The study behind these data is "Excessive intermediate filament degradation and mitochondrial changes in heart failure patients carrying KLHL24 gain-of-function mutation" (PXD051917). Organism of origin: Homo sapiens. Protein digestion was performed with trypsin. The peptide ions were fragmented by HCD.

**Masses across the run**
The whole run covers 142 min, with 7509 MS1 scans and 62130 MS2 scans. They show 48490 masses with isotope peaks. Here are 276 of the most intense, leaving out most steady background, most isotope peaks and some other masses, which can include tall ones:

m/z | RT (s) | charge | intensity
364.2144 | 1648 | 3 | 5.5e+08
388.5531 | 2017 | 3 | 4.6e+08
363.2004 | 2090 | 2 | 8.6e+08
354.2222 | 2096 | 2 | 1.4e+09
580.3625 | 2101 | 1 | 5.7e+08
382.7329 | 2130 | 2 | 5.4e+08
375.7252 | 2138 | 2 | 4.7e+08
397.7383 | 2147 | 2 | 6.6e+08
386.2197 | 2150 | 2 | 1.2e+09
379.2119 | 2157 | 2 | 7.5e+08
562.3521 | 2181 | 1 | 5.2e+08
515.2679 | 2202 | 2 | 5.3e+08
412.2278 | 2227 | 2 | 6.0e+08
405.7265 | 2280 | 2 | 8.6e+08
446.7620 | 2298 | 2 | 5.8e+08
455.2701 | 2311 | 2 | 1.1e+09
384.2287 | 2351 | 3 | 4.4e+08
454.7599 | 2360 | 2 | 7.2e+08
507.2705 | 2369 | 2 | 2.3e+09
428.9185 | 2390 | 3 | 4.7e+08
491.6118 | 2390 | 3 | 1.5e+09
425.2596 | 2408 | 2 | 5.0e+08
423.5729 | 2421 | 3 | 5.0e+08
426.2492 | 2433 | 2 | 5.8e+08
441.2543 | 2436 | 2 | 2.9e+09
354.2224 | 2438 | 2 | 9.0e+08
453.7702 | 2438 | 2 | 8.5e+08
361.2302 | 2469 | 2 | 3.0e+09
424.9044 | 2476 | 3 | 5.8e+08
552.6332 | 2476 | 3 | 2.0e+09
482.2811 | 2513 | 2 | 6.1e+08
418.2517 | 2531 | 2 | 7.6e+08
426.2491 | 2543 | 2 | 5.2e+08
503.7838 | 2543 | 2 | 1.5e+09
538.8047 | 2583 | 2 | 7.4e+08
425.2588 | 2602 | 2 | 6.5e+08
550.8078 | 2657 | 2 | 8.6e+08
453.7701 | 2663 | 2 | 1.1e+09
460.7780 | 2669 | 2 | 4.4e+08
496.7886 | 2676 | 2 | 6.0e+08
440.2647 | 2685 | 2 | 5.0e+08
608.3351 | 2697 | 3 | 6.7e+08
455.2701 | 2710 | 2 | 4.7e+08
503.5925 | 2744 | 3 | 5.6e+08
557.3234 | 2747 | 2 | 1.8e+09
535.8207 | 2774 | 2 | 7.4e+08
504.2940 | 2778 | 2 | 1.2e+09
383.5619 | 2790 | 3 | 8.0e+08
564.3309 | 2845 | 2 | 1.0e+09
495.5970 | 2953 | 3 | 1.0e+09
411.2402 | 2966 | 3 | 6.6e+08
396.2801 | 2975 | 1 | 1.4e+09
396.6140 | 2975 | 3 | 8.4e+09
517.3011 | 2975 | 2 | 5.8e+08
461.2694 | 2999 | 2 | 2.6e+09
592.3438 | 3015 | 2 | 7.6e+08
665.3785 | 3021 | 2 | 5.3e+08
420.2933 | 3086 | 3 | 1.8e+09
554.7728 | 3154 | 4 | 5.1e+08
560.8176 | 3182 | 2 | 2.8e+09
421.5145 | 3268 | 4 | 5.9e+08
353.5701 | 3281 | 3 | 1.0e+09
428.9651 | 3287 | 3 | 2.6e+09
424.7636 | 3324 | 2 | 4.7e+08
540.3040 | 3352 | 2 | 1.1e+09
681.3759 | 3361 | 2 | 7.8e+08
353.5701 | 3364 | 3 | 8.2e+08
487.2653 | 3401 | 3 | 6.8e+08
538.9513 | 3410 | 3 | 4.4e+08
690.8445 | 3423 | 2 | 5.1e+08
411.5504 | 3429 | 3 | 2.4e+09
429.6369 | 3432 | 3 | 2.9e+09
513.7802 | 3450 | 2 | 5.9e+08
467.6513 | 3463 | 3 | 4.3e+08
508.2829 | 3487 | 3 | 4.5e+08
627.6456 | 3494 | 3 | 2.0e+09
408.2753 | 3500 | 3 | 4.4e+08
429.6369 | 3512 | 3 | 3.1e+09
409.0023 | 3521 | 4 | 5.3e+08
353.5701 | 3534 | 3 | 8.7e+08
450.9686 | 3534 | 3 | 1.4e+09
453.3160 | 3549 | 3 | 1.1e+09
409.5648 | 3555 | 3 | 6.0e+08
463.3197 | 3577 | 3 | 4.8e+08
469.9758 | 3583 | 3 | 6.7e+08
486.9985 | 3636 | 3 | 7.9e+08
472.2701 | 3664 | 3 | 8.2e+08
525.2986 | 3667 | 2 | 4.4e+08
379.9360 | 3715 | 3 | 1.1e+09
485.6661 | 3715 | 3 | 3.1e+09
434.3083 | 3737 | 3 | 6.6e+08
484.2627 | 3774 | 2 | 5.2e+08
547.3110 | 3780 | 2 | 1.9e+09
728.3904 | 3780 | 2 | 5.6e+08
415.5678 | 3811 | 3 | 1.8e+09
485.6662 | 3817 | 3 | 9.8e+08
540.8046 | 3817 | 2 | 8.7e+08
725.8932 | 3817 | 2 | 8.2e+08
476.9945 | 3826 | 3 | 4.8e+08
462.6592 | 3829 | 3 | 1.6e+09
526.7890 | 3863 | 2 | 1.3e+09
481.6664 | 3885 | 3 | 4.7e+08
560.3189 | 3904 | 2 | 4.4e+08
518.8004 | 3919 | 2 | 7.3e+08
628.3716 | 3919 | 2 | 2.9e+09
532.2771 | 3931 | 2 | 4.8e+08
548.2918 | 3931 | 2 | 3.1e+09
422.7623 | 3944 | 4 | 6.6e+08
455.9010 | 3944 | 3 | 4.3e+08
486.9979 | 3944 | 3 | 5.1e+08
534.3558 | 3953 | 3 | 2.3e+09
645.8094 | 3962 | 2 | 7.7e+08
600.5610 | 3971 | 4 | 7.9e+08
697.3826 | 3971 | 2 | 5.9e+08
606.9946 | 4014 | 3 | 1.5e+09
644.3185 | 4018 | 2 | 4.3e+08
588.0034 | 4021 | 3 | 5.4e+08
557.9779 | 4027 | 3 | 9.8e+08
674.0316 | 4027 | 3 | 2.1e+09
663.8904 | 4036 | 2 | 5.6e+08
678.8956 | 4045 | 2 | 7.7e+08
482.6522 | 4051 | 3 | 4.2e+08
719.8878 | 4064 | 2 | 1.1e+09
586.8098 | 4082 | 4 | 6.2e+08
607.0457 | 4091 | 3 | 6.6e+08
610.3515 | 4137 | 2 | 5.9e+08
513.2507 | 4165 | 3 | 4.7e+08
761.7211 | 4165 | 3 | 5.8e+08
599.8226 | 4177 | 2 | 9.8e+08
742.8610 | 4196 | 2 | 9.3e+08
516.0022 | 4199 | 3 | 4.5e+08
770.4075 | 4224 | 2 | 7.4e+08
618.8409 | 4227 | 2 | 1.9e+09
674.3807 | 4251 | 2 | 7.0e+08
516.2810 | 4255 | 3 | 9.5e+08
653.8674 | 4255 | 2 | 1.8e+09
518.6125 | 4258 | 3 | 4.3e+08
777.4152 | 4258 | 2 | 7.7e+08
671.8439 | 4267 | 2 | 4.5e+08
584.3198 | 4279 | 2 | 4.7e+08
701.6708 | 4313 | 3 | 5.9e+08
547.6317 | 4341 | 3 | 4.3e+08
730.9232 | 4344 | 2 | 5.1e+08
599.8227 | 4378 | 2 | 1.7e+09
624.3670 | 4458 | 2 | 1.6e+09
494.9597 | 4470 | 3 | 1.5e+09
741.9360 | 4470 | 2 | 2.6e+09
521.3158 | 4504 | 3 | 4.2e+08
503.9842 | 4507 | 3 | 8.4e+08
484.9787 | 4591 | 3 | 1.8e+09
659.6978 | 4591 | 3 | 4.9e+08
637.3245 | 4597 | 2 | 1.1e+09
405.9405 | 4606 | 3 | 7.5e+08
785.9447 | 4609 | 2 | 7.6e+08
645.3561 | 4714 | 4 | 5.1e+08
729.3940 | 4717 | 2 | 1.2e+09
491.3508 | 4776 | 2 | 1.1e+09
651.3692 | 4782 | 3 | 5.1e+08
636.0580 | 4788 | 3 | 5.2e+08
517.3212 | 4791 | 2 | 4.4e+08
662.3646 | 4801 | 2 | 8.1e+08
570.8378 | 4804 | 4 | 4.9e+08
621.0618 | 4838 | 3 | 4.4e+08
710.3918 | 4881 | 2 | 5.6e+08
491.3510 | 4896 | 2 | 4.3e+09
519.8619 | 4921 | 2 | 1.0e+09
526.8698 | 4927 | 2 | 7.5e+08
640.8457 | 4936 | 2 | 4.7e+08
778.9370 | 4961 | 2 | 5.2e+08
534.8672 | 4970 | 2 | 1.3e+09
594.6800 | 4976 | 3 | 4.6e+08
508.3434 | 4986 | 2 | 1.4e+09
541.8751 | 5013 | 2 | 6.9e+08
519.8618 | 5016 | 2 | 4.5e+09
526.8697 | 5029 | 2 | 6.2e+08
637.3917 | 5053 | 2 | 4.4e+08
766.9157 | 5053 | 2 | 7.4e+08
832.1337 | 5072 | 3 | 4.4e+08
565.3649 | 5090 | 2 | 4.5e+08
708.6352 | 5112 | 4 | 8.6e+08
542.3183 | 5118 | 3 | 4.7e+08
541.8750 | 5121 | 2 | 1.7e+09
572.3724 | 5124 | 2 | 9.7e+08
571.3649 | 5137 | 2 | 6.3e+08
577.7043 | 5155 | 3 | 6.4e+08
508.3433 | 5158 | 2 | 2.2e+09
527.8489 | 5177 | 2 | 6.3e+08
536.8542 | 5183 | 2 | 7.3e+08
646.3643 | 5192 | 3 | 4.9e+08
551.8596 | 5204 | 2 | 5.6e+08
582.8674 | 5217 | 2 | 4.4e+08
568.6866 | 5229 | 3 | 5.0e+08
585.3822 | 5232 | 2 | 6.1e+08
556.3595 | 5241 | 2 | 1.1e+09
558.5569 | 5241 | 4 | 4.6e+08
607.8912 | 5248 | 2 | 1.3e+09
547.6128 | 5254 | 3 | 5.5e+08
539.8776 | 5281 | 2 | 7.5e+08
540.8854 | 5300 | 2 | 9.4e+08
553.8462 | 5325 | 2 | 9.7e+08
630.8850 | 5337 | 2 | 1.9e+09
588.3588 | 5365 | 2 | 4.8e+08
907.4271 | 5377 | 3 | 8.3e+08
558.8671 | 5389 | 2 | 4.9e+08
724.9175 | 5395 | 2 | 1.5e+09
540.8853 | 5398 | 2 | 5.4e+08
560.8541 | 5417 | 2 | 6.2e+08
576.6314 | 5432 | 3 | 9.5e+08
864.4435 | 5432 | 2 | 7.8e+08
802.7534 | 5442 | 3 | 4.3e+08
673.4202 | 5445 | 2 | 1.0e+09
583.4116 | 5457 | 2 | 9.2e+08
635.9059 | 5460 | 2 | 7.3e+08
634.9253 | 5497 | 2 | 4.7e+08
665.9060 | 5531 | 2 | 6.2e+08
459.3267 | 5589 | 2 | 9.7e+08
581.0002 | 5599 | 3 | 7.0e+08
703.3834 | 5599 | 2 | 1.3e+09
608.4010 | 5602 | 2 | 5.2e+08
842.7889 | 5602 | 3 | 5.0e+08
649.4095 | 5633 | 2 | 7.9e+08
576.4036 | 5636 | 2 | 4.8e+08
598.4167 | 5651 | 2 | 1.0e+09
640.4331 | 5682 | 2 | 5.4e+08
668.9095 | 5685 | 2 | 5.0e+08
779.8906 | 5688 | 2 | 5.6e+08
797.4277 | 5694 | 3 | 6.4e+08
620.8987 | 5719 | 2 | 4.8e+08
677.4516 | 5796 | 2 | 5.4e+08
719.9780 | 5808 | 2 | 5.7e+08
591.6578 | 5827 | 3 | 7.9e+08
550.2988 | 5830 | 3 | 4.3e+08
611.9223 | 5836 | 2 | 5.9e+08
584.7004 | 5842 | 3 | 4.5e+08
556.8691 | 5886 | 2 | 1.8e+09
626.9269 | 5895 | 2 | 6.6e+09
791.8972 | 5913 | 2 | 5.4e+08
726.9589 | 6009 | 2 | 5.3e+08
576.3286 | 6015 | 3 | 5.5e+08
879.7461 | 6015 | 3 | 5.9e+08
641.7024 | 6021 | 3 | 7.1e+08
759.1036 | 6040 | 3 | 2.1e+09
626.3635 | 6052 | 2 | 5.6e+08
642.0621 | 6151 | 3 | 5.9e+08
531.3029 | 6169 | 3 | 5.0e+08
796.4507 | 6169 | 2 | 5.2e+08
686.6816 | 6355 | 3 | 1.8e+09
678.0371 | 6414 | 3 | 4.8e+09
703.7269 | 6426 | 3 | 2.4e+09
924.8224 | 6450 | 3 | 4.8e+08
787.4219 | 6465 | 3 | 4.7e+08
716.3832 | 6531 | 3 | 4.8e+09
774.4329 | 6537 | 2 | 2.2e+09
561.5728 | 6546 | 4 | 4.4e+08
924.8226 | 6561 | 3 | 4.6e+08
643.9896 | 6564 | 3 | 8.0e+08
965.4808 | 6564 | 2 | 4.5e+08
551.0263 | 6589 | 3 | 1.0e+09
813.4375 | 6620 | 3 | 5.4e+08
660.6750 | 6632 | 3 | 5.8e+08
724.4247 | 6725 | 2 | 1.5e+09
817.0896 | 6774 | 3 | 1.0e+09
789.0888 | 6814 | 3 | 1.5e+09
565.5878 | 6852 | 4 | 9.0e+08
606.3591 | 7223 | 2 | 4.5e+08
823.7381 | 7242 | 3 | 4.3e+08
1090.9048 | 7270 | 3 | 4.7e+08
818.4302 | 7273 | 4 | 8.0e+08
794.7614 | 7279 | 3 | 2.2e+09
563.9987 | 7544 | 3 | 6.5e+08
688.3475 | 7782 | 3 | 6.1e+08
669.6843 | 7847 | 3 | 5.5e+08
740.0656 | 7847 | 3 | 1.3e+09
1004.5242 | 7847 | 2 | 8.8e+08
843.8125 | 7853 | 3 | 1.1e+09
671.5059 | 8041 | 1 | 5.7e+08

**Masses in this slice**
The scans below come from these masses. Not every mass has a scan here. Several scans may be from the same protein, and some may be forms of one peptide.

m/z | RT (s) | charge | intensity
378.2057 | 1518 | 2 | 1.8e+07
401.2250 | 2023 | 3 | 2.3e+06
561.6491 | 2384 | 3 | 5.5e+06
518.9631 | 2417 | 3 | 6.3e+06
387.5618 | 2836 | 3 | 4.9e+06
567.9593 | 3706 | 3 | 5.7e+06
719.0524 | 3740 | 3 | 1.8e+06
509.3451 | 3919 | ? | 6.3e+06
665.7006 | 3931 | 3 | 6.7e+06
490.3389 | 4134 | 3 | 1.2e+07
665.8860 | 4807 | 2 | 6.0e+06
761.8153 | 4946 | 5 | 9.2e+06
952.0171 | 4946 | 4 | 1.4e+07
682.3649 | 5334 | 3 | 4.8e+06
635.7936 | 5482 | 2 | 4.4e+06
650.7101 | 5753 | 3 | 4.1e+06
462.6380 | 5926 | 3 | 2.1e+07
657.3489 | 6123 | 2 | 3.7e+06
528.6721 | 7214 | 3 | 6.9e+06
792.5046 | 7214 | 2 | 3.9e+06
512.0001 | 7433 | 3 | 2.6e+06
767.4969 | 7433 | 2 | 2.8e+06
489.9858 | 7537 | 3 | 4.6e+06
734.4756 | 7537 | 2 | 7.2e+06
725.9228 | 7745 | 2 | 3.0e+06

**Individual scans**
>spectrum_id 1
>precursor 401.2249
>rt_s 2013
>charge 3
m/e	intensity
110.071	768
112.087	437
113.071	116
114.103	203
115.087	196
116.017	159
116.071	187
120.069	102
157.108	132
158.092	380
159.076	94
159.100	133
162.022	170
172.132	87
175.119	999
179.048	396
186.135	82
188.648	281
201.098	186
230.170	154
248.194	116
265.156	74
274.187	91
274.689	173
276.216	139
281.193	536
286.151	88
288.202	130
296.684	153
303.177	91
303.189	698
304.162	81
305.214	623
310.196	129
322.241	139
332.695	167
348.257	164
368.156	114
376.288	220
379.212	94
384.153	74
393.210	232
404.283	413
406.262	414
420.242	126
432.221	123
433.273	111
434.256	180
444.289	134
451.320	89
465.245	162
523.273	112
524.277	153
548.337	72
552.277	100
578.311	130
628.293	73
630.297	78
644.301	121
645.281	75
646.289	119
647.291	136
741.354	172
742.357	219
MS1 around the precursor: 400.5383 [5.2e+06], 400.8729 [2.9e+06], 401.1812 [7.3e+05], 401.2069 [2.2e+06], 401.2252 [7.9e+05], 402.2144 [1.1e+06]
Fragment annotation: 112.087 Imm-R-NH3; 157.108 y1-H2O; 158.092 y1-NH3; 175.119 y1; 286.151 y2-NH3; 303.177 y2; 305.214 tag ion; 432.221 y3; 644.301 y5; 741.354 y6
Rank 1: (+304.21)-RPPDEQR (very high, 99%)
Source protein: Elongin-B (ELOB, Q15370)

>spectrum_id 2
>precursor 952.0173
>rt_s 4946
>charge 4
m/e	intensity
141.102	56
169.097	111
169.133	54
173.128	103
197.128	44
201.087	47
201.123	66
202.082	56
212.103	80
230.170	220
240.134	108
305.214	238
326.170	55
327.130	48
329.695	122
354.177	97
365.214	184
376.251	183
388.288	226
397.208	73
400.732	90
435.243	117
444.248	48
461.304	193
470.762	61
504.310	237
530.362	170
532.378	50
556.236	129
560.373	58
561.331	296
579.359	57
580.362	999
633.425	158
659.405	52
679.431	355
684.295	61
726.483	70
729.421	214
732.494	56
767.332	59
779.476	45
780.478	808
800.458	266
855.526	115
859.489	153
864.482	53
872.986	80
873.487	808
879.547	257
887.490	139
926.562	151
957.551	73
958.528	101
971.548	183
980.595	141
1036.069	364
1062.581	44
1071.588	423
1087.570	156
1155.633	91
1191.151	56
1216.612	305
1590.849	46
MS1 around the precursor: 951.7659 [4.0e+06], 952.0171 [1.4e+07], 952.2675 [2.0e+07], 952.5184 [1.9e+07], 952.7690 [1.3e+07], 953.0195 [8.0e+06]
Fragment annotation: 141.102 internal PA-CO; 169.097 internal PA; 169.133 internal PV-CO; 173.128 internal TV-CO; 197.128 internal PV; 201.087 internal AE; 201.123 internal TV; 202.082 internal NS; 240.134 internal PAA; 305.214 tag ion; 326.170 internal PVE; 354.177 internal QGPA; 376.251 b1; 397.208 internal PVEA; 504.310 b2; 530.362 internal PK(+304.21); 532.378 internal VK(+304.21); 556.236 internal PAANSD; 561.331 b3; 580.362 y2; 633.425 internal TVK(+304.21); 659.405 internal EPK(+304.21); 679.431 y3; 726.483 internal PK(+304.21)PV; 729.421 b5; 732.494 internal VTVK(+304.21); 780.478 y4; 800.458 b6; 855.526 internal PK(+304.21)PVE; 859.489 a7; 864.482 b12-H2O++; 873.487 b12++; 879.547 y5; 887.490 b7; 926.562 internal PK(+304.21)PVEA; 958.528 b8; 971.548 b14++; 980.595 y6; 1036.069 b15++; 1062.581 b16-H2O++; 1071.588 b16++; 1087.570 b9; 1155.633 b18++; 1191.151 b19++; 1216.612 b10
Rank 1: (+304.21)-AQGPAASAEEPK(+304.21)PVEAPAANSDQTVTVK(+304.21)E (very high, 99%)
Source protein: Brain acid soluble protein 1 (BASP1, P80723)

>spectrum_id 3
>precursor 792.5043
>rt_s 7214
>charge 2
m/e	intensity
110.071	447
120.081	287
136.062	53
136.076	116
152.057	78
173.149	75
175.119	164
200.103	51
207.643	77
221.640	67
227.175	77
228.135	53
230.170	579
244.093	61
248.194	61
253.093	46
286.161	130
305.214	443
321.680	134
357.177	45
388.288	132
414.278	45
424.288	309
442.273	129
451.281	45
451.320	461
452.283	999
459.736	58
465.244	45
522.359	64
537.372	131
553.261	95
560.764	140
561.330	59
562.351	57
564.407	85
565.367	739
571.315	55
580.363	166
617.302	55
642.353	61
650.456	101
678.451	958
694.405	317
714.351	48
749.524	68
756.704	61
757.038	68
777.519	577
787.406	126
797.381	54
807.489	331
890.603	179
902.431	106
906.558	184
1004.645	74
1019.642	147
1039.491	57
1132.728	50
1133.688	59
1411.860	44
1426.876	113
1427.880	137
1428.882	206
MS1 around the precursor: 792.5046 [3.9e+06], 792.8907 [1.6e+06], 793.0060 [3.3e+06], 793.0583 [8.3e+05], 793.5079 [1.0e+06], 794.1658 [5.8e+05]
Fragment annotation: 120.081 Imm-F; 227.175 internal IL; 228.135 internal LN; 244.093 internal NE; 305.214 tag ion; 357.177 internal LNE; 424.288 a1; 451.320 y1; 452.283 b1; 537.372 a2; 562.351 y2-H2O; 565.367 b2; 580.363 y2; 650.456 a3; 678.451 b3; 694.405 y3; 749.524 a4; 777.519 b4; 807.489 y4; 890.603 b5; 906.558 y5; 1004.645 b6; 1019.642 y6; 1132.728 y7; 1133.688 b7
Rank 1: (+304.21)-FILVLNEK(+304.21) (very high, 99%)
Source protein: DNA repair protein XRCC4 (XRCC4, Q13426)

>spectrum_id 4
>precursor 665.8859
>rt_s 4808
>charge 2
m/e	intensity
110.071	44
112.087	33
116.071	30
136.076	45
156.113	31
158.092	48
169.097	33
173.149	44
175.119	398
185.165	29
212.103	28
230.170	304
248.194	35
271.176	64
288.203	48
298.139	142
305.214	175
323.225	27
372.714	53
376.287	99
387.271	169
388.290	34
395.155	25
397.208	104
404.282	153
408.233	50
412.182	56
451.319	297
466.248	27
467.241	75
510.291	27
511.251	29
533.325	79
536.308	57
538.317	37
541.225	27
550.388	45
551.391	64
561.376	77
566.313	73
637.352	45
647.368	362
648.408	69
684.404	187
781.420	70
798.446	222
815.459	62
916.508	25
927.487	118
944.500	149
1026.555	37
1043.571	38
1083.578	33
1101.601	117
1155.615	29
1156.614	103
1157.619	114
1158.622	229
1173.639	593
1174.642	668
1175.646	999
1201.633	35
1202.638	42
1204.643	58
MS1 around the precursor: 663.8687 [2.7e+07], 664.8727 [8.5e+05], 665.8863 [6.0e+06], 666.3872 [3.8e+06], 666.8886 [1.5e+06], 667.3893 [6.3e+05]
Fragment annotation: 112.087 Imm-R-NH3; 158.092 y1-NH3; 175.119 y1; 271.176 y2-NH3; 288.203 y2; 298.139 internal PAE; 305.214 tag ion; 376.287 a1; 387.271 y3; 397.208 internal PAEV; 404.282 b1; 412.182 internal ENPA; 510.291 internal PAEVI; 533.325 b2; 647.368 b3; 684.404 y6; 781.420 y7-NH3; 798.446 y7; 815.459 b5; 916.508 a6; 927.487 y8; 944.500 b6; 1043.571 b7
Rank 1: (+304.21)-VENPAEVIR (very high, 99%)
Source protein: DNA repair protein XRCC4 (XRCC4, Q13426)

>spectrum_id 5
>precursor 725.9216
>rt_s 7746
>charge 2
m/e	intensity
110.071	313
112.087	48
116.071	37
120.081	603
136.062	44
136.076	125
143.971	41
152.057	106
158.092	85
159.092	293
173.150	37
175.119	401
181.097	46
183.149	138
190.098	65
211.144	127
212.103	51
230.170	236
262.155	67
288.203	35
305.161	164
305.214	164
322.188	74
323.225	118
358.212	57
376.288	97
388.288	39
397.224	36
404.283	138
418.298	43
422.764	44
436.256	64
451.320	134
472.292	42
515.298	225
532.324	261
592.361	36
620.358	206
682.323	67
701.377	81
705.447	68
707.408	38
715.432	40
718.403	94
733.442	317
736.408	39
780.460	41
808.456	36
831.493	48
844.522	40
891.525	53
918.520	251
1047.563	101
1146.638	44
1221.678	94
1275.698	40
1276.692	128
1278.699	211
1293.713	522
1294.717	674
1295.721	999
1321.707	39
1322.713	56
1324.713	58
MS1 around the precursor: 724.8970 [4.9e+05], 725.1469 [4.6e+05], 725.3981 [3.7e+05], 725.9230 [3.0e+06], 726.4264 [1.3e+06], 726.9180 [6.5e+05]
Fragment annotation: 112.087 Imm-R-NH3; 120.081 Imm-F; 158.092 y1-NH3; 159.092 Imm-W; 175.119 y1; 305.161 y2-NH3; 305.214 tag ion; 322.188 y2; 358.212 internal PIF; 376.288 a1; 397.224 internal LWP; 404.283 b1; 515.298 y4-NH3; 532.324 y4; 592.361 a3; 620.358 b3; 701.377 y5-NH3; 705.447 a4; 715.432 b4-H2O; 718.403 y5; 733.442 b4; 831.493 y6; 918.520 y7; 1047.563 y8
Rank 1: (+304.21)-VESLWPIFR (very high, 99%)
Source protein: Protein BUD31 homolog (BUD31, P41223)

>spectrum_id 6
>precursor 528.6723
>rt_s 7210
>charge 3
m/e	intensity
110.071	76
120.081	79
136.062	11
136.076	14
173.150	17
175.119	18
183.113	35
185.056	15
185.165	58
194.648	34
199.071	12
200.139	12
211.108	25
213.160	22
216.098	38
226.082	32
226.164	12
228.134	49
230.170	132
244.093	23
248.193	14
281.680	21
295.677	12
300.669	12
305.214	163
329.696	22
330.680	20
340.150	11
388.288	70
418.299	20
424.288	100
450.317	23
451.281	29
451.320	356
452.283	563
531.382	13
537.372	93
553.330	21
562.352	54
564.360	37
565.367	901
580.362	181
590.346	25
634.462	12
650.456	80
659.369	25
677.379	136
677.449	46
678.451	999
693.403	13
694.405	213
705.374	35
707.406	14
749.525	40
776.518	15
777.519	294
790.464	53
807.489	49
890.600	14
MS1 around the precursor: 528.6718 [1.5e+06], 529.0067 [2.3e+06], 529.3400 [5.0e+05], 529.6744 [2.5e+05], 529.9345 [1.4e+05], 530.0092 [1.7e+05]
Same neutral mass as scan 3, at another charge and at about the same time. Recurring here: that scan's b2, b3, b4, b5, y1, y2, y3 and y4.
Fragment annotation: 120.081 Imm-F; 185.165 internal LV-CO; 200.139 internal LN-CO; 213.160 internal LV; 216.098 internal NE-CO; 226.082 internal NE-H2O; 226.164 y1++; 228.134 internal LN; 244.093 internal NE; 281.680 y2-H2O++; 305.214 tag ion; 424.288 a1; 451.320 y1; 452.283 b1; 537.372 a2; 562.352 y2-H2O; 565.367 b2; 580.362 y2; 650.456 a3; 677.379 y3-NH3; 678.451 b3; 694.405 y3; 749.525 a4; 777.519 b4; 790.464 y4-NH3; 807.489 y4; 890.600 b5
Rank 1: (+304.21)-FILVLNEK(+304.21) (very high, 99%)
Source protein: DNA repair protein XRCC4 (XRCC4, Q13426)

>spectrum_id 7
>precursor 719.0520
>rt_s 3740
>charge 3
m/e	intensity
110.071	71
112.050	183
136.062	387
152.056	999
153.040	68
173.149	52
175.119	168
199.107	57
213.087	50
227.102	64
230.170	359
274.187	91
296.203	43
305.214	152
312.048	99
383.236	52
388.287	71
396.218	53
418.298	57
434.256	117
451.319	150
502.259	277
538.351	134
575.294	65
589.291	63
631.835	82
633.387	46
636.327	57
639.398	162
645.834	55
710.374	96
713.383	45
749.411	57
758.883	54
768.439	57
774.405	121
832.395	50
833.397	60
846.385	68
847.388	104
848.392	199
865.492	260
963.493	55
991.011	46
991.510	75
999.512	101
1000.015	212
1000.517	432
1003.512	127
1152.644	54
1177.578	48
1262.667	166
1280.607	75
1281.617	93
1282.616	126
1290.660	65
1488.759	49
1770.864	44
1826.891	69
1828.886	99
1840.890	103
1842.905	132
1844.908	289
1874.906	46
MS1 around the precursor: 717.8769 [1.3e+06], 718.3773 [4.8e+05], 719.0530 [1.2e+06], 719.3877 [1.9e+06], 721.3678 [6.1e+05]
Fragment annotation: 305.214 tag ion; 396.218 b4++; 434.256 b1; 451.319 y1; 502.259 b6++; 538.351 y2; 589.291 b8++; 639.398 y3; 645.834 b9++; 713.383 precursor-NH3+++; 758.883 b11++; 768.439 y4; 774.405 b4-NH3; 865.492 y5; 1003.512 b6; 1152.644 y8; 1177.578 b8; 1262.667 a9; 1290.660 b9
Rank 1: (+304.21)-ENSRPDSSLPETSK(+304.21) (very high, 99%)
Source protein: DNA repair protein XRCC4 (XRCC4, Q13426)

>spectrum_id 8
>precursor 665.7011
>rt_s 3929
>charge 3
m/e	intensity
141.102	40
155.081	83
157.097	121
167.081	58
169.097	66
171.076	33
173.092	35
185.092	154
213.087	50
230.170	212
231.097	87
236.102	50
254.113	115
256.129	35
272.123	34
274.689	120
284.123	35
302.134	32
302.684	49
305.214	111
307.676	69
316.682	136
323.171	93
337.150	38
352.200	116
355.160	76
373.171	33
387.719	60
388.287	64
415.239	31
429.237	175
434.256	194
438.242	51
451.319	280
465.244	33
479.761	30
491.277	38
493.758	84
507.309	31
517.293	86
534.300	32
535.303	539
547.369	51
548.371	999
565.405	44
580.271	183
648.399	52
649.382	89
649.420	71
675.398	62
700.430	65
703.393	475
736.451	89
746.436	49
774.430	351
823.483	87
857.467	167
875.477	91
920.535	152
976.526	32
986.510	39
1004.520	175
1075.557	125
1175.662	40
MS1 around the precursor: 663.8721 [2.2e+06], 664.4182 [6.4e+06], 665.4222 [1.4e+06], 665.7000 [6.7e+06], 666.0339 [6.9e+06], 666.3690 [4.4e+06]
Fragment annotation: 141.102 internal PA-CO; 155.081 internal AT-H2O; 157.097 internal PS-CO; 167.081 internal PS-H2O; 169.097 internal PA; 173.092 internal AT; 185.092 internal PS; 213.087 internal TE-H2O; 231.097 internal TE; 254.113 internal PSS-H2O; 256.129 internal APS; 272.123 internal PSS; 274.689 y2++; 284.123 internal ATE-H2O; 302.134 internal ATE; 305.214 tag ion; 373.171 internal AATE; 434.256 b1; 451.319 y1; 507.309 a2; 517.293 b2-H2O; 535.303 b2; 548.371 y2; 649.420 y3; 675.398 a4; 703.393 b4; 736.451 y4; 746.436 a5; 774.430 b5; 823.483 y5; 857.467 b6-H2O; 875.477 b6; 920.535 y6; 976.526 a7; 986.510 b7-H2O; 1004.520 b7; 1075.557 b8
Rank 1: (+304.21)-ETPAATEAPSSTPK(+304.21) (very high, 99%)
Source protein: Brain acid soluble protein 1 (BASP1, P80723)

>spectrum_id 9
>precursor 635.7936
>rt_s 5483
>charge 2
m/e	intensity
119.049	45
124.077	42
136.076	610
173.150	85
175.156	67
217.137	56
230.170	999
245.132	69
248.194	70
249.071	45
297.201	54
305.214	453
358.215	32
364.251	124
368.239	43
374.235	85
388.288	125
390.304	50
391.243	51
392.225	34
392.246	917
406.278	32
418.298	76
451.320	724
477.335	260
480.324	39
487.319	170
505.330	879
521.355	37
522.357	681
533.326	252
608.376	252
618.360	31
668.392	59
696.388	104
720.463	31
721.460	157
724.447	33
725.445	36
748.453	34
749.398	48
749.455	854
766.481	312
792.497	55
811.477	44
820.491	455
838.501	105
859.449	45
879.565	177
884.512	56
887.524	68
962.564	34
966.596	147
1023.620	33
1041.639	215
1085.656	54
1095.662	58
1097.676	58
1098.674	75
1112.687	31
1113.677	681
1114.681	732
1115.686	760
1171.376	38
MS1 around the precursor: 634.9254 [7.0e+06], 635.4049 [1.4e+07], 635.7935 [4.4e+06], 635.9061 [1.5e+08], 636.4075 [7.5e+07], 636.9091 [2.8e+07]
Fragment annotation: 136.076 Imm-Y; 249.071 y2; 305.214 tag ion; 390.304 a1; 418.298 b1; 505.330 a2; 533.326 b2; 668.392 a3; 696.388 b3; 859.449 b4
Rank 1: (+304.21)-LDYYYDD (high, 90%)
Source protein: Torsin-1A (TOR1A, O14656)

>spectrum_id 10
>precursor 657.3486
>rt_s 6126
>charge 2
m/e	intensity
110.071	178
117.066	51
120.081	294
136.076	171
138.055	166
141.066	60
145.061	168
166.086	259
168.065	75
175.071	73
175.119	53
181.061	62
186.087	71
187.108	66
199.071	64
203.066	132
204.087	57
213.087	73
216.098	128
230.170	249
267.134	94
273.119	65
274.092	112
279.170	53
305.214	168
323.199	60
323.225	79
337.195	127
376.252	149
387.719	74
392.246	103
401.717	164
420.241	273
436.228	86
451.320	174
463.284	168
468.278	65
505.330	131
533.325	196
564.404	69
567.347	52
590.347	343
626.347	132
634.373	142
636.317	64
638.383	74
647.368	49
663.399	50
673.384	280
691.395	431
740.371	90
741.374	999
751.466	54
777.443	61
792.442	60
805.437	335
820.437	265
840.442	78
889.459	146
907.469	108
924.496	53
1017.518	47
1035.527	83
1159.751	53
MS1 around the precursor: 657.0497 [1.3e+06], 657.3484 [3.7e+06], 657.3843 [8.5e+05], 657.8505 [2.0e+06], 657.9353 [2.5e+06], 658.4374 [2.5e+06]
Fragment annotation: none made
Rank 1: not identified

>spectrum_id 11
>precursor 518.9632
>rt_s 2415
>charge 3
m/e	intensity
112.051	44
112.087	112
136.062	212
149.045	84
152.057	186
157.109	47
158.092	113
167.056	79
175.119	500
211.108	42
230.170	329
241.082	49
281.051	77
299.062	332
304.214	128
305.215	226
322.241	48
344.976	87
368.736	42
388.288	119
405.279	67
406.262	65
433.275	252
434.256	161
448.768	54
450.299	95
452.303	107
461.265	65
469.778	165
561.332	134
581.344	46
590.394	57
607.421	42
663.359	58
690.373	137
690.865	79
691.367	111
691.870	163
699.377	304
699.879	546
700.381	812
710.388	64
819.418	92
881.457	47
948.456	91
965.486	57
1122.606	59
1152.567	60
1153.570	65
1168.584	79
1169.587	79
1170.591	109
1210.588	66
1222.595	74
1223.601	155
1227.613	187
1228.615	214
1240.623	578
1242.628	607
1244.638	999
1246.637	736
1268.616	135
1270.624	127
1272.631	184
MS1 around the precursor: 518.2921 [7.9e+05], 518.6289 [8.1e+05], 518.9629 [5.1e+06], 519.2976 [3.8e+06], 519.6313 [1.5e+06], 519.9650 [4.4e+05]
Fragment annotation: 112.087 Imm-R-NH3; 157.109 y1-H2O; 158.092 y1-NH3; 175.119 y1; 304.214 y2++; 305.215 tag ion; 368.736 y3++; 405.279 a1; 433.275 b1; 561.332 b2; 590.394 y2-NH3; 607.421 y2; 690.373 b3; 819.418 b4; 948.456 b5; 1122.606 y6
Rank 1: (+304.21)-QQEEEK(+304.21)R (very high, 99%)
Source protein: Zinc finger protein 512 (ZNF512, Q96ME7)

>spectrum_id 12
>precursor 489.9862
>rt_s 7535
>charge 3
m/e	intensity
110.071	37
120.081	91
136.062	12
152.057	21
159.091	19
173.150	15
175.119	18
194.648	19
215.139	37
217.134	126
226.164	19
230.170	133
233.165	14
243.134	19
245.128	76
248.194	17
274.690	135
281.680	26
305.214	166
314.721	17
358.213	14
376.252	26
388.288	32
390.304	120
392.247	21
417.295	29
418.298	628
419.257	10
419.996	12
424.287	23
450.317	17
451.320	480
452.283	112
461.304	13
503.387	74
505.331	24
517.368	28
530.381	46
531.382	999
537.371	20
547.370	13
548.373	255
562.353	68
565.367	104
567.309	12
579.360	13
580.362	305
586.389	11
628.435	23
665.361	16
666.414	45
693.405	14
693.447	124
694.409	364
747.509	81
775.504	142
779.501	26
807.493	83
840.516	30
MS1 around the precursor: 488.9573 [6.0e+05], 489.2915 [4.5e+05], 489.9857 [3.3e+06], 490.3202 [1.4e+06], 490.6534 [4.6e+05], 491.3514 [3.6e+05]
Fragment annotation: 120.081 Imm-F; 215.139 internal LE-CO; 217.134 internal PF-CO; 226.164 y1++; 243.134 internal LE; 245.128 internal PF; 281.680 y2-H2O++; 305.214 tag ion; 358.213 internal IPF; 390.304 a1; 418.298 b1; 451.320 y1; 503.387 a2; 531.382 b2; 562.353 y2-H2O; 580.362 y2; 628.435 b3; 693.447 y3; 747.509 a4; 775.504 b4; 840.516 y4
Rank 1: (+304.21)-LIPFLEK(+304.21) (very high, 99%)
Source protein: CTD small phosphatase-like protein 2 (CTDSPL2, Q05D32)

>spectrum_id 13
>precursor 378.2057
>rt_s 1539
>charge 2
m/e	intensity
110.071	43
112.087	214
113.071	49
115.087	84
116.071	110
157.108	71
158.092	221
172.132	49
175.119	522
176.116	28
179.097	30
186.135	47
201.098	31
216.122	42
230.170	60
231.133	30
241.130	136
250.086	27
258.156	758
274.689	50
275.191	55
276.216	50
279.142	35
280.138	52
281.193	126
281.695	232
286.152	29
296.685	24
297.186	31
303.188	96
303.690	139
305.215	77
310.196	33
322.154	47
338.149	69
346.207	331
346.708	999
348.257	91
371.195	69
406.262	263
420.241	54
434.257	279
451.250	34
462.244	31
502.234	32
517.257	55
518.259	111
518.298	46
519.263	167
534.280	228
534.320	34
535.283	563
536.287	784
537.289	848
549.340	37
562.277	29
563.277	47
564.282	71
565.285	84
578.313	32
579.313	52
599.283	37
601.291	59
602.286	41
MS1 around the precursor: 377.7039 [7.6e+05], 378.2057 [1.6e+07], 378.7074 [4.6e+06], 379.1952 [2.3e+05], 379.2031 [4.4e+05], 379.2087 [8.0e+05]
Fragment annotation: none made
Rank 1: unidentified

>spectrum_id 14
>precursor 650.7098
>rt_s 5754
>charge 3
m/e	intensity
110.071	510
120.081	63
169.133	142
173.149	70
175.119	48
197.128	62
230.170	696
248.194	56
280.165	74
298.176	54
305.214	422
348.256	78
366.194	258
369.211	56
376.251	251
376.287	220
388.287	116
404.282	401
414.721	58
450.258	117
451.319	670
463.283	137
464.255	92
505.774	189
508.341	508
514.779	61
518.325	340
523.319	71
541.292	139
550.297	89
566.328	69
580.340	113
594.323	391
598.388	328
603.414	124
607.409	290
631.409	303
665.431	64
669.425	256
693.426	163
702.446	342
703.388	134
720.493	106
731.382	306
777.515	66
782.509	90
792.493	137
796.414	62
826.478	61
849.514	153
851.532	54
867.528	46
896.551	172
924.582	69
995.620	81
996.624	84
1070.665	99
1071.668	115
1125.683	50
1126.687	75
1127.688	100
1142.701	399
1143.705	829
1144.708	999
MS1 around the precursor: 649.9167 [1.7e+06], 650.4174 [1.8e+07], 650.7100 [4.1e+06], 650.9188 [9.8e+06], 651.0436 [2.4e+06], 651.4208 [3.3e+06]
Fragment annotation: 110.071 Imm-H; 280.165 internal PVT-H2O; 298.176 internal PVT; 305.214 tag ion; 348.256 a1; 366.194 b4++; 369.211 internal PVTA; 376.251 b1; 414.721 b5++; 451.319 y1; 463.283 b2; 464.255 b6++; 505.774 b7-H2O++; 508.341 y2; 514.779 b7++; 541.292 b8-H2O++; 550.297 b8++; 566.328 a3; 594.323 b3; 607.409 y3; 703.388 a4; 720.493 y4; 731.382 b4; 851.532 y5
Rank 1: (+304.21)-ASMHPVTAMLVGK(+304.21) (very high, 99%)
Source protein: Leukotriene A-4 hydrolase (LTA4H, P09960)

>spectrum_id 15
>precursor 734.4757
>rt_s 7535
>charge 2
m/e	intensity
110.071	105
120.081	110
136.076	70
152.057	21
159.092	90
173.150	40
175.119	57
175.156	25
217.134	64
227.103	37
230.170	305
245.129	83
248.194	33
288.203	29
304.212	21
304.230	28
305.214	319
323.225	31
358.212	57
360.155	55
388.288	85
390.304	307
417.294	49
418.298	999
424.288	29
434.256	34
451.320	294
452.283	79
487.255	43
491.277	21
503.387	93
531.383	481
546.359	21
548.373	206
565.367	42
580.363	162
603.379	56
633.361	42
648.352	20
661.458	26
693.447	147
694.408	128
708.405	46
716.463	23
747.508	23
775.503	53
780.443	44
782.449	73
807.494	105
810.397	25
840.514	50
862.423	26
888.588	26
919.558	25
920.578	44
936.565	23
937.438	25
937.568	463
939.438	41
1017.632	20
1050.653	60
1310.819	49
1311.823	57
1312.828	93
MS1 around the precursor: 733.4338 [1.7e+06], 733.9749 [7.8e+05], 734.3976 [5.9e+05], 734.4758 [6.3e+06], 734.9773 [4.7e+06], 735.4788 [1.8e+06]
The same neutral mass as scan 12, at another charge and at about the same time. Shared peaks include scan 12's b1, b2, b4, y1, y2, y3 and y4.
Fragment annotation: 120.081 Imm-F; 217.134 internal PF-CO; 245.129 internal PF; 305.214 tag ion; 358.212 internal IPF; 390.304 a1; 418.298 b1; 451.320 y1; 487.255 internal PFLE; 503.387 a2; 531.383 b2; 580.363 y2; 693.447 y3; 747.508 a4; 775.503 b4; 840.514 y4; 888.588 b5; 919.558 y5-H2O; 937.568 y5; 1017.632 b6; 1050.653 y6
Rank 1: (+304.21)-LIPFLEK(+304.21) (very high, 99%)
Source protein: CTD small phosphatase-like protein 2 (CTDSPL2, Q05D32)

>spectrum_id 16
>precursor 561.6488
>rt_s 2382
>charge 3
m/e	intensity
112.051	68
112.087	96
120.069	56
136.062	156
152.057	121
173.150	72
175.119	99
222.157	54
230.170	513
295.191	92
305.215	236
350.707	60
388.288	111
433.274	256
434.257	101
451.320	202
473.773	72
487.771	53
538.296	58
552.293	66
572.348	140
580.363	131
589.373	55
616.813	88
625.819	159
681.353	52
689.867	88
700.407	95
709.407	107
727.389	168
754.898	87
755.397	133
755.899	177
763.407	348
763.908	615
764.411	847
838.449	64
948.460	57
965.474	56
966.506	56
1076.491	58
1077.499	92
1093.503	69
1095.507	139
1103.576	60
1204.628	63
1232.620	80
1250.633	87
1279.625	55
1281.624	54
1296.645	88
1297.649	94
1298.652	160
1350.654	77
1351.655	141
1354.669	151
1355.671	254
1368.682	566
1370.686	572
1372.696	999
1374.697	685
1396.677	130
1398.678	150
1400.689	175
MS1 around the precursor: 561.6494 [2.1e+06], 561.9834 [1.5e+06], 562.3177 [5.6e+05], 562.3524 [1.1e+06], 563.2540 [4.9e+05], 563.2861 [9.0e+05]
Fragment annotation: 112.087 Imm-R-NH3; 295.191 b2++; 305.215 tag ion; 350.707 b3-NH3++; 433.274 b1; 451.320 y1; 487.771 b5++; 552.293 b6++; 572.348 b2-NH3; 580.363 y2; 589.373 b2; 616.813 b7++; 700.407 b3-NH3; 709.407 y3; 838.449 y4; 966.506 y5; 1103.576 b6; 1204.628 a7; 1232.620 b7
Rank 1: (+304.21)-QRQQEEEK(+304.21) (high, 90%)
Source protein: Zinc finger protein 512 (ZNF512, Q96ME7)

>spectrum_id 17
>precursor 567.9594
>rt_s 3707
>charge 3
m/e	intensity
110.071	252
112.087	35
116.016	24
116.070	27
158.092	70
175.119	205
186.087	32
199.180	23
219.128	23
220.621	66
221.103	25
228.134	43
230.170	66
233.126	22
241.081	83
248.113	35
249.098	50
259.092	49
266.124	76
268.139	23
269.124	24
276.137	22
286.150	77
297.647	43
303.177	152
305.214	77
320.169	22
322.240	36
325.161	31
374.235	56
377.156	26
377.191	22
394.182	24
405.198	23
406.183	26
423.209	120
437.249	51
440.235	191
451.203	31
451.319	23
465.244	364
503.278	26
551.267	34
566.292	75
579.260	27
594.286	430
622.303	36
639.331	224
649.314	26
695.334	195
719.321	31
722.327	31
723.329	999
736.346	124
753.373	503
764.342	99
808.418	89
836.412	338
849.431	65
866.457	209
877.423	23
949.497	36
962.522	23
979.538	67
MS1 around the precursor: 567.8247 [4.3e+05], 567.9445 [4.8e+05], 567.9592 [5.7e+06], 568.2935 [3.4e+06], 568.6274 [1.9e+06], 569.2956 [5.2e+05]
Fragment annotation: 110.071 Imm-H; 112.087 Imm-R-NH3; 158.092 y1-NH3; 175.119 y1; 186.087 internal NA; 220.621 y3++; 228.134 internal LN; 241.081 internal EE-H2O; 259.092 internal EE; 266.124 internal QH; 276.137 y4-NH3++; 286.150 y2-NH3; 303.177 y2; 305.214 tag ion; 320.169 y5++; 377.191 y6++; 394.182 internal QHQ; 423.209 y3-NH3; 437.249 a1; 440.235 y3; 451.203 internal NAQH; 465.244 b1; 551.267 y4-NH3; 566.292 a2; 594.286 b2; 622.303 y5-NH3; 639.331 y5; 695.334 a3; 723.329 b3; 736.346 y6-NH3; 753.373 y6; 808.418 a4; 836.412 b4; 849.431 y7-NH3; 866.457 y7; 949.497 b5; 962.522 y8-NH3; 979.538 y8
Rank 1: (+304.21)-C(+57.02)EELLNAQHQR (very high, 99%)
Source protein: Coiled-coil domain-containing protein 91 (CCDC91, Q7Z6B0)

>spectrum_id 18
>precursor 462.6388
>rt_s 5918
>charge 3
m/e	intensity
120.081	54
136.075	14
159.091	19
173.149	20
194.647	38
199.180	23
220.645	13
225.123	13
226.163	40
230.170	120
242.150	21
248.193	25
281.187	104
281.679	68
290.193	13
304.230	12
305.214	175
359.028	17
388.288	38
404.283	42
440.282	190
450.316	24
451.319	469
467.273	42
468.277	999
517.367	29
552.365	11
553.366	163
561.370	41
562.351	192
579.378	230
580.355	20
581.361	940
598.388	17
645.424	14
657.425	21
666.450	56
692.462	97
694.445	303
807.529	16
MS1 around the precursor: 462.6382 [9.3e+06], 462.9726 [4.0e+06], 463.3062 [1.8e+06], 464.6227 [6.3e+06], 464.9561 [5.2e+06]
Fragment annotation: none made
Rank 1: none found

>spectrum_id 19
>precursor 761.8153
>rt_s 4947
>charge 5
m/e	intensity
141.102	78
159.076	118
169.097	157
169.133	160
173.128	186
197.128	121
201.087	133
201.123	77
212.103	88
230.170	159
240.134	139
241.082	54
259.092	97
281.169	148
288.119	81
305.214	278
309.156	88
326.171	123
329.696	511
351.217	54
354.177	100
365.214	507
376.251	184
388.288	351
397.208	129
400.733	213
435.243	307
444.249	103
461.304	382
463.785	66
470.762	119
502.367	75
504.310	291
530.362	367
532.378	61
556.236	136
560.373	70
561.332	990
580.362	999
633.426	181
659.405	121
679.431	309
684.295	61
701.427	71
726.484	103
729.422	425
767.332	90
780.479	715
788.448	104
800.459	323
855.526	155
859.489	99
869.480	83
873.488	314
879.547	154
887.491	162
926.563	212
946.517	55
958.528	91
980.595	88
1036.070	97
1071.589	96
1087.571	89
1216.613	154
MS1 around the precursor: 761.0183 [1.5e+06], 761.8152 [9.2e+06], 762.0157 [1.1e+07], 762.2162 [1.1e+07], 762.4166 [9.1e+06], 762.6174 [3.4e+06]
The same neutral mass as scan 2, at another charge and at about the same time. Recurring here: that scan's b12++, b15++, b16++, y2, y3, y4, y5 and y6.
Fragment annotation: 141.102 internal PA-CO; 159.076 internal AS; 169.097 internal PA; 169.133 internal PV-CO; 173.128 internal TV-CO; 197.128 internal PV; 201.087 internal AE; 201.123 internal TV; 240.134 internal PAA; 241.082 internal EE-H2O; 259.092 internal EE; 288.119 internal SAE; 305.214 tag ion; 326.171 internal PVE; 354.177 internal QGPA; 376.251 b1; 397.208 internal PVEA; 502.367 internal PK(+304.21)-CO; 504.310 b2; 530.362 internal PK(+304.21); 532.378 internal VK(+304.21); 556.236 internal PAANSD; 561.332 b3; 580.362 y2; 633.426 internal TVK(+304.21); 659.405 internal EPK(+304.21); 679.431 y3; 701.427 a5; 726.484 internal PK(+304.21)PV; 729.422 b5; 780.479 y4; 788.448 internal EEPK(+304.21); 800.459 b6; 855.526 internal PK(+304.21)PVE; 869.480 b7-H2O; 873.488 b12++; 879.547 y5; 887.491 b7; 926.563 internal PK(+304.21)PVEA; 958.528 b8; 980.595 y6; 1036.070 b15++; 1071.589 b16++; 1087.571 b9; 1216.613 b10
Rank 1: (+304.21)-AQGPAASAEEPK(+304.21)PVEAPAANSDQTVTVK(+304.21)E (very high, 99%)
Source protein: Brain acid soluble protein 1 (BASP1, P80723)

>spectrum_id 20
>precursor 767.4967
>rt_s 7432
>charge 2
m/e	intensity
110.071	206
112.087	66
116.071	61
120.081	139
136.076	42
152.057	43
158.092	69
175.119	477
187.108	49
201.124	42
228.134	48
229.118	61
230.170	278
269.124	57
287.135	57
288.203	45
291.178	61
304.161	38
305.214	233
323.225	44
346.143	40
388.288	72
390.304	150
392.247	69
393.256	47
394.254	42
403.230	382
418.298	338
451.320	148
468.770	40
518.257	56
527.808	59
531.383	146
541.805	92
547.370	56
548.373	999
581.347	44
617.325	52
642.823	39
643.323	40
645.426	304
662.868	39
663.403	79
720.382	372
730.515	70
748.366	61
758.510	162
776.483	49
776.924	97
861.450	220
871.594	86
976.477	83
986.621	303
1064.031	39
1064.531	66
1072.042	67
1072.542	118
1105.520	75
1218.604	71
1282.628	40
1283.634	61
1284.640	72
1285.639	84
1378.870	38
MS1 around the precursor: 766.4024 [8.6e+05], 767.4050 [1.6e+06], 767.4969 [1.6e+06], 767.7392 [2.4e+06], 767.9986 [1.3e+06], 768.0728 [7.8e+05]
Fragment annotation: 305.214 tag ion; 390.304 a1; 418.298 b1; 451.320 y1; 531.383 b2; 548.373 y2; 645.426 b3; 663.403 y3; 730.515 a4; 758.510 b4; 776.483 y4; 871.594 b5; 986.621 b6
Rank 1: (+304.21)-LLNILDPK(+304.21) (very high, 99%)
Source protein: CTD small phosphatase-like protein 2 (CTDSPL2, Q05D32)
Likely interfering peptide: (+304.21)-HRLQNEIEDLMVDVER/3 at m/z 767.41, with 175.119 y1; 304.161 y2; 403.230 y3; 518.257 y4; 617.325 y5; 748.366 y6; 861.450 y7; 976.477 y8; 1105.520 y9; 1218.604 y10

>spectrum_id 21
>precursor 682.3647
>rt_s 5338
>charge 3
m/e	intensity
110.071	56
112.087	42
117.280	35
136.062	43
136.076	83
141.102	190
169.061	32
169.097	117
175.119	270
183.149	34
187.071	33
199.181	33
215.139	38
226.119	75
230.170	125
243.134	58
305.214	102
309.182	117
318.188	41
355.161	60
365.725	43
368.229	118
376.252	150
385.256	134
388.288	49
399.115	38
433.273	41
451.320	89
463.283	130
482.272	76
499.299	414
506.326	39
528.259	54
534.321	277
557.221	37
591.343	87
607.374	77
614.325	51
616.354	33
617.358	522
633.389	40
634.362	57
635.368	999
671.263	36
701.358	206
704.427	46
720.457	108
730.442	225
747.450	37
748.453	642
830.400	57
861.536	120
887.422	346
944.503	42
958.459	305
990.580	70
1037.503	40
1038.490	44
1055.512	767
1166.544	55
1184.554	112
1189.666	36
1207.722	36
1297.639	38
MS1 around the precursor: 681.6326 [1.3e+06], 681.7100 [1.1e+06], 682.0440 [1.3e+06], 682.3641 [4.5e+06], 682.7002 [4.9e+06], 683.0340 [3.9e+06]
Fragment annotation: 112.087 Imm-R-NH3; 141.102 internal PA-CO; 169.061 internal GE-H2O; 169.097 internal PA; 175.119 y1; 187.071 internal GE; 215.139 internal TI; 226.119 internal PAG; 243.134 internal IE; 305.214 tag ion; 355.161 internal EPAG; 368.229 y3-NH3; 376.252 b1; 385.256 y3; 463.283 b2; 482.272 y4-NH3; 499.299 y4; 506.326 a3; 528.259 y10++; 534.321 b3; 557.221 internal PAGESD; 607.374 a4; 614.325 y5; 617.358 b4-H2O; 635.368 b4; 701.358 y6; 720.457 a5; 730.442 b5-H2O; 748.453 b5; 830.400 y7; 861.536 b6; 887.422 y8; 958.459 y9; 990.580 b7; 1037.503 y10-H2O; 1038.490 y10-NH3; 1055.512 y10; 1166.544 y11-H2O; 1184.554 y11; 1297.639 y12
Rank 1: (+304.21)-ASATIIEPAGESDNPLR (very high, 99%)
Source protein: Integrator complex subunit 4 (INTS4, Q96HW7)

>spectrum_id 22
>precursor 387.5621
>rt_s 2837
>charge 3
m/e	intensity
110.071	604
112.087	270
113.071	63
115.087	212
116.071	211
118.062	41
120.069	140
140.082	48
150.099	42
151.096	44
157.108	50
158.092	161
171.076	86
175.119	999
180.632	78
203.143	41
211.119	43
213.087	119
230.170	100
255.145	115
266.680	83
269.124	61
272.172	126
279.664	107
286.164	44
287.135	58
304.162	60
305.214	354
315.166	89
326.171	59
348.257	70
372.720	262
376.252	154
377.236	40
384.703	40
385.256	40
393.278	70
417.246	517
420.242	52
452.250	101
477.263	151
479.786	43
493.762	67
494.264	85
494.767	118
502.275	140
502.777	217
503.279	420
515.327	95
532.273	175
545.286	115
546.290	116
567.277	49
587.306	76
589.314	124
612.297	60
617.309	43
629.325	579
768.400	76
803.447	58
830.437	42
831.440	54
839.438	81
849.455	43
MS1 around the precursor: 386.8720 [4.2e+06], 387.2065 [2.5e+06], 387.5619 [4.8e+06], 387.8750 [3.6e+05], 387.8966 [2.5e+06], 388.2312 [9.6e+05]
Fragment annotation: 112.087 Imm-R-NH3; 157.108 y1-H2O; 158.092 y1-NH3; 175.119 y1; 266.680 b2++; 287.135 y2-NH3; 304.162 y2; 305.214 tag ion; 315.166 y5++; 326.171 internal PDL; 348.257 a1; 372.720 b4++; 376.252 b1; 384.703 y6-NH3++; 417.246 y3; 515.327 b2-NH3; 532.273 y4; 612.297 y5-NH3; 629.325 y5; 768.400 y6-NH3
Rank 1: (+304.21)-ARPDLER (very high, 99%)
Source protein: Sterile alpha motif domain-containing protein 1 (SAMD1, Q6SPF0)

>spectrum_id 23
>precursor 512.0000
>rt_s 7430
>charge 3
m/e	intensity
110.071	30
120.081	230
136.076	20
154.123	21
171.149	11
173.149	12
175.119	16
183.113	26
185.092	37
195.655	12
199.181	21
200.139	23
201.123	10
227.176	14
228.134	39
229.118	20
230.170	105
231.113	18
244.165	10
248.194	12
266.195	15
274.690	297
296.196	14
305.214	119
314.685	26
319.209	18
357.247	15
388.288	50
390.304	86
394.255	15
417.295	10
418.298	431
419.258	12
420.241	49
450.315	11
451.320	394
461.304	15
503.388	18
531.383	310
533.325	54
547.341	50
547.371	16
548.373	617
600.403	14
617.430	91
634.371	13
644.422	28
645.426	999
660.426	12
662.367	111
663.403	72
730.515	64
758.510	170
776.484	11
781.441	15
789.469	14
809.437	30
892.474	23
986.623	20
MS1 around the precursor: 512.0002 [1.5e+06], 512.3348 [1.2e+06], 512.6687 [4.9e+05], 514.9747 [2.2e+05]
The same neutral mass as scan 20, at another charge and at about the same time. Shared peaks include that scan's b2, b3, b4, b6, y1, y2, y3 and y4.
Fragment annotation: 199.181 internal IL-CO; 200.139 internal LN-CO; 201.123 internal LD-CO; 227.176 internal IL; 228.134 internal LN; 229.118 internal LD; 274.690 y2++; 305.214 tag ion; 390.304 a1; 418.298 b1; 451.320 y1; 503.388 a2; 531.383 b2; 548.373 y2; 617.430 a3; 645.426 b3; 663.403 y3; 730.515 a4; 758.510 b4; 776.484 y4; 986.623 b6
Rank 1: (+304.21)-LLNILDPK(+304.21) (very high, 99%)
Source protein: CTD small phosphatase-like protein 2 (CTDSPL2, Q05D32)

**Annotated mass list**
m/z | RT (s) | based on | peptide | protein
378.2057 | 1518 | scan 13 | unassigned | -
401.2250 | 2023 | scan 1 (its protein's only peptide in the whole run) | (+304.21)-RPPDEQR | ELOB (rests on one peptide)
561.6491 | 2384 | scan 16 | (+304.21)-QRQQEEEK(+304.21) | ZNF512
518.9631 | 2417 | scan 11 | (+304.21)-QQEEEK(+304.21)R | ZNF512
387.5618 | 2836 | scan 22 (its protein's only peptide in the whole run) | (+304.21)-ARPDLER | SAMD1 (rests on one peptide)
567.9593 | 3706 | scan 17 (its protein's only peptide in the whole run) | (+304.21)-C(+57.02)EELLNAQHQR | CCDC91 (rests on one peptide)
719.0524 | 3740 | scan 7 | (+304.21)-ENSRPDSSLPETSK(+304.21) | XRCC4
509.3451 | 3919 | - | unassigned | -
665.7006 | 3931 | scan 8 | (+304.21)-ETPAATEAPSSTPK(+304.21) | BASP1
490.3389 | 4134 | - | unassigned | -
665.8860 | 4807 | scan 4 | (+304.21)-VENPAEVIR | XRCC4
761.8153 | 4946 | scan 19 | (+304.21)-AQGPAASAEEPK(+304.21)PVEAPAANSDQTVTVK(+304.21)E | BASP1
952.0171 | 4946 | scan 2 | (+304.21)-AQGPAASAEEPK(+304.21)PVEAPAANSDQTVTVK(+304.21)E | BASP1
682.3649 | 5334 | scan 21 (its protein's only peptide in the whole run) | (+304.21)-ASATIIEPAGESDNPLR | INTS4 (rests on one peptide)
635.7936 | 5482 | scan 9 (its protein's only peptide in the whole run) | (+304.21)-LDYYYDD | TOR1A (rests on one peptide)
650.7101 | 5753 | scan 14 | (+304.21)-ASMHPVTAMLVGK(+304.21) | LTA4H
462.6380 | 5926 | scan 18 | unassigned | -
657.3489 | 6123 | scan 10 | unassigned | -
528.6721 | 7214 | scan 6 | (+304.21)-FILVLNEK(+304.21) | XRCC4
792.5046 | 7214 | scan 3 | (+304.21)-FILVLNEK(+304.21) | XRCC4
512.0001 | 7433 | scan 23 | (+304.21)-LLNILDPK(+304.21) | CTDSPL2
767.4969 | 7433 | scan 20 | (+304.21)-LLNILDPK(+304.21) | CTDSPL2
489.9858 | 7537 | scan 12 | (+304.21)-LIPFLEK(+304.21) | CTDSPL2
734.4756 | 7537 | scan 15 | (+304.21)-LIPFLEK(+304.21) | CTDSPL2
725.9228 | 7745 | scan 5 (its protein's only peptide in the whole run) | (+304.21)-VESLWPIFR | BUD31 (rests on one peptide)

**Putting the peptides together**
- Scans 2, 8 and 19: 2 peptides of Brain acid soluble protein 1 (BASP1, P80723). These scans cover residues 185-227 of its 227 residues.
- Scans 3, 4, 6 and 7: 3 peptides of DNA repair protein XRCC4 (XRCC4, Q13426). These scans cover residues 116-124, 180-187 and 297-310 of its 336 residues.
- Scans 11 and 16: 2 peptides of Zinc finger protein 512 (ZNF512, Q96ME7). These scans cover residues 486-494 of its 567 residues.
- Scans 12, 15, 20 and 23: 2 peptides of CTD small phosphatase-like protein 2 (CTDSPL2, Q05D32). These scans cover residues 359-366 and 435-441 of its 466 residues.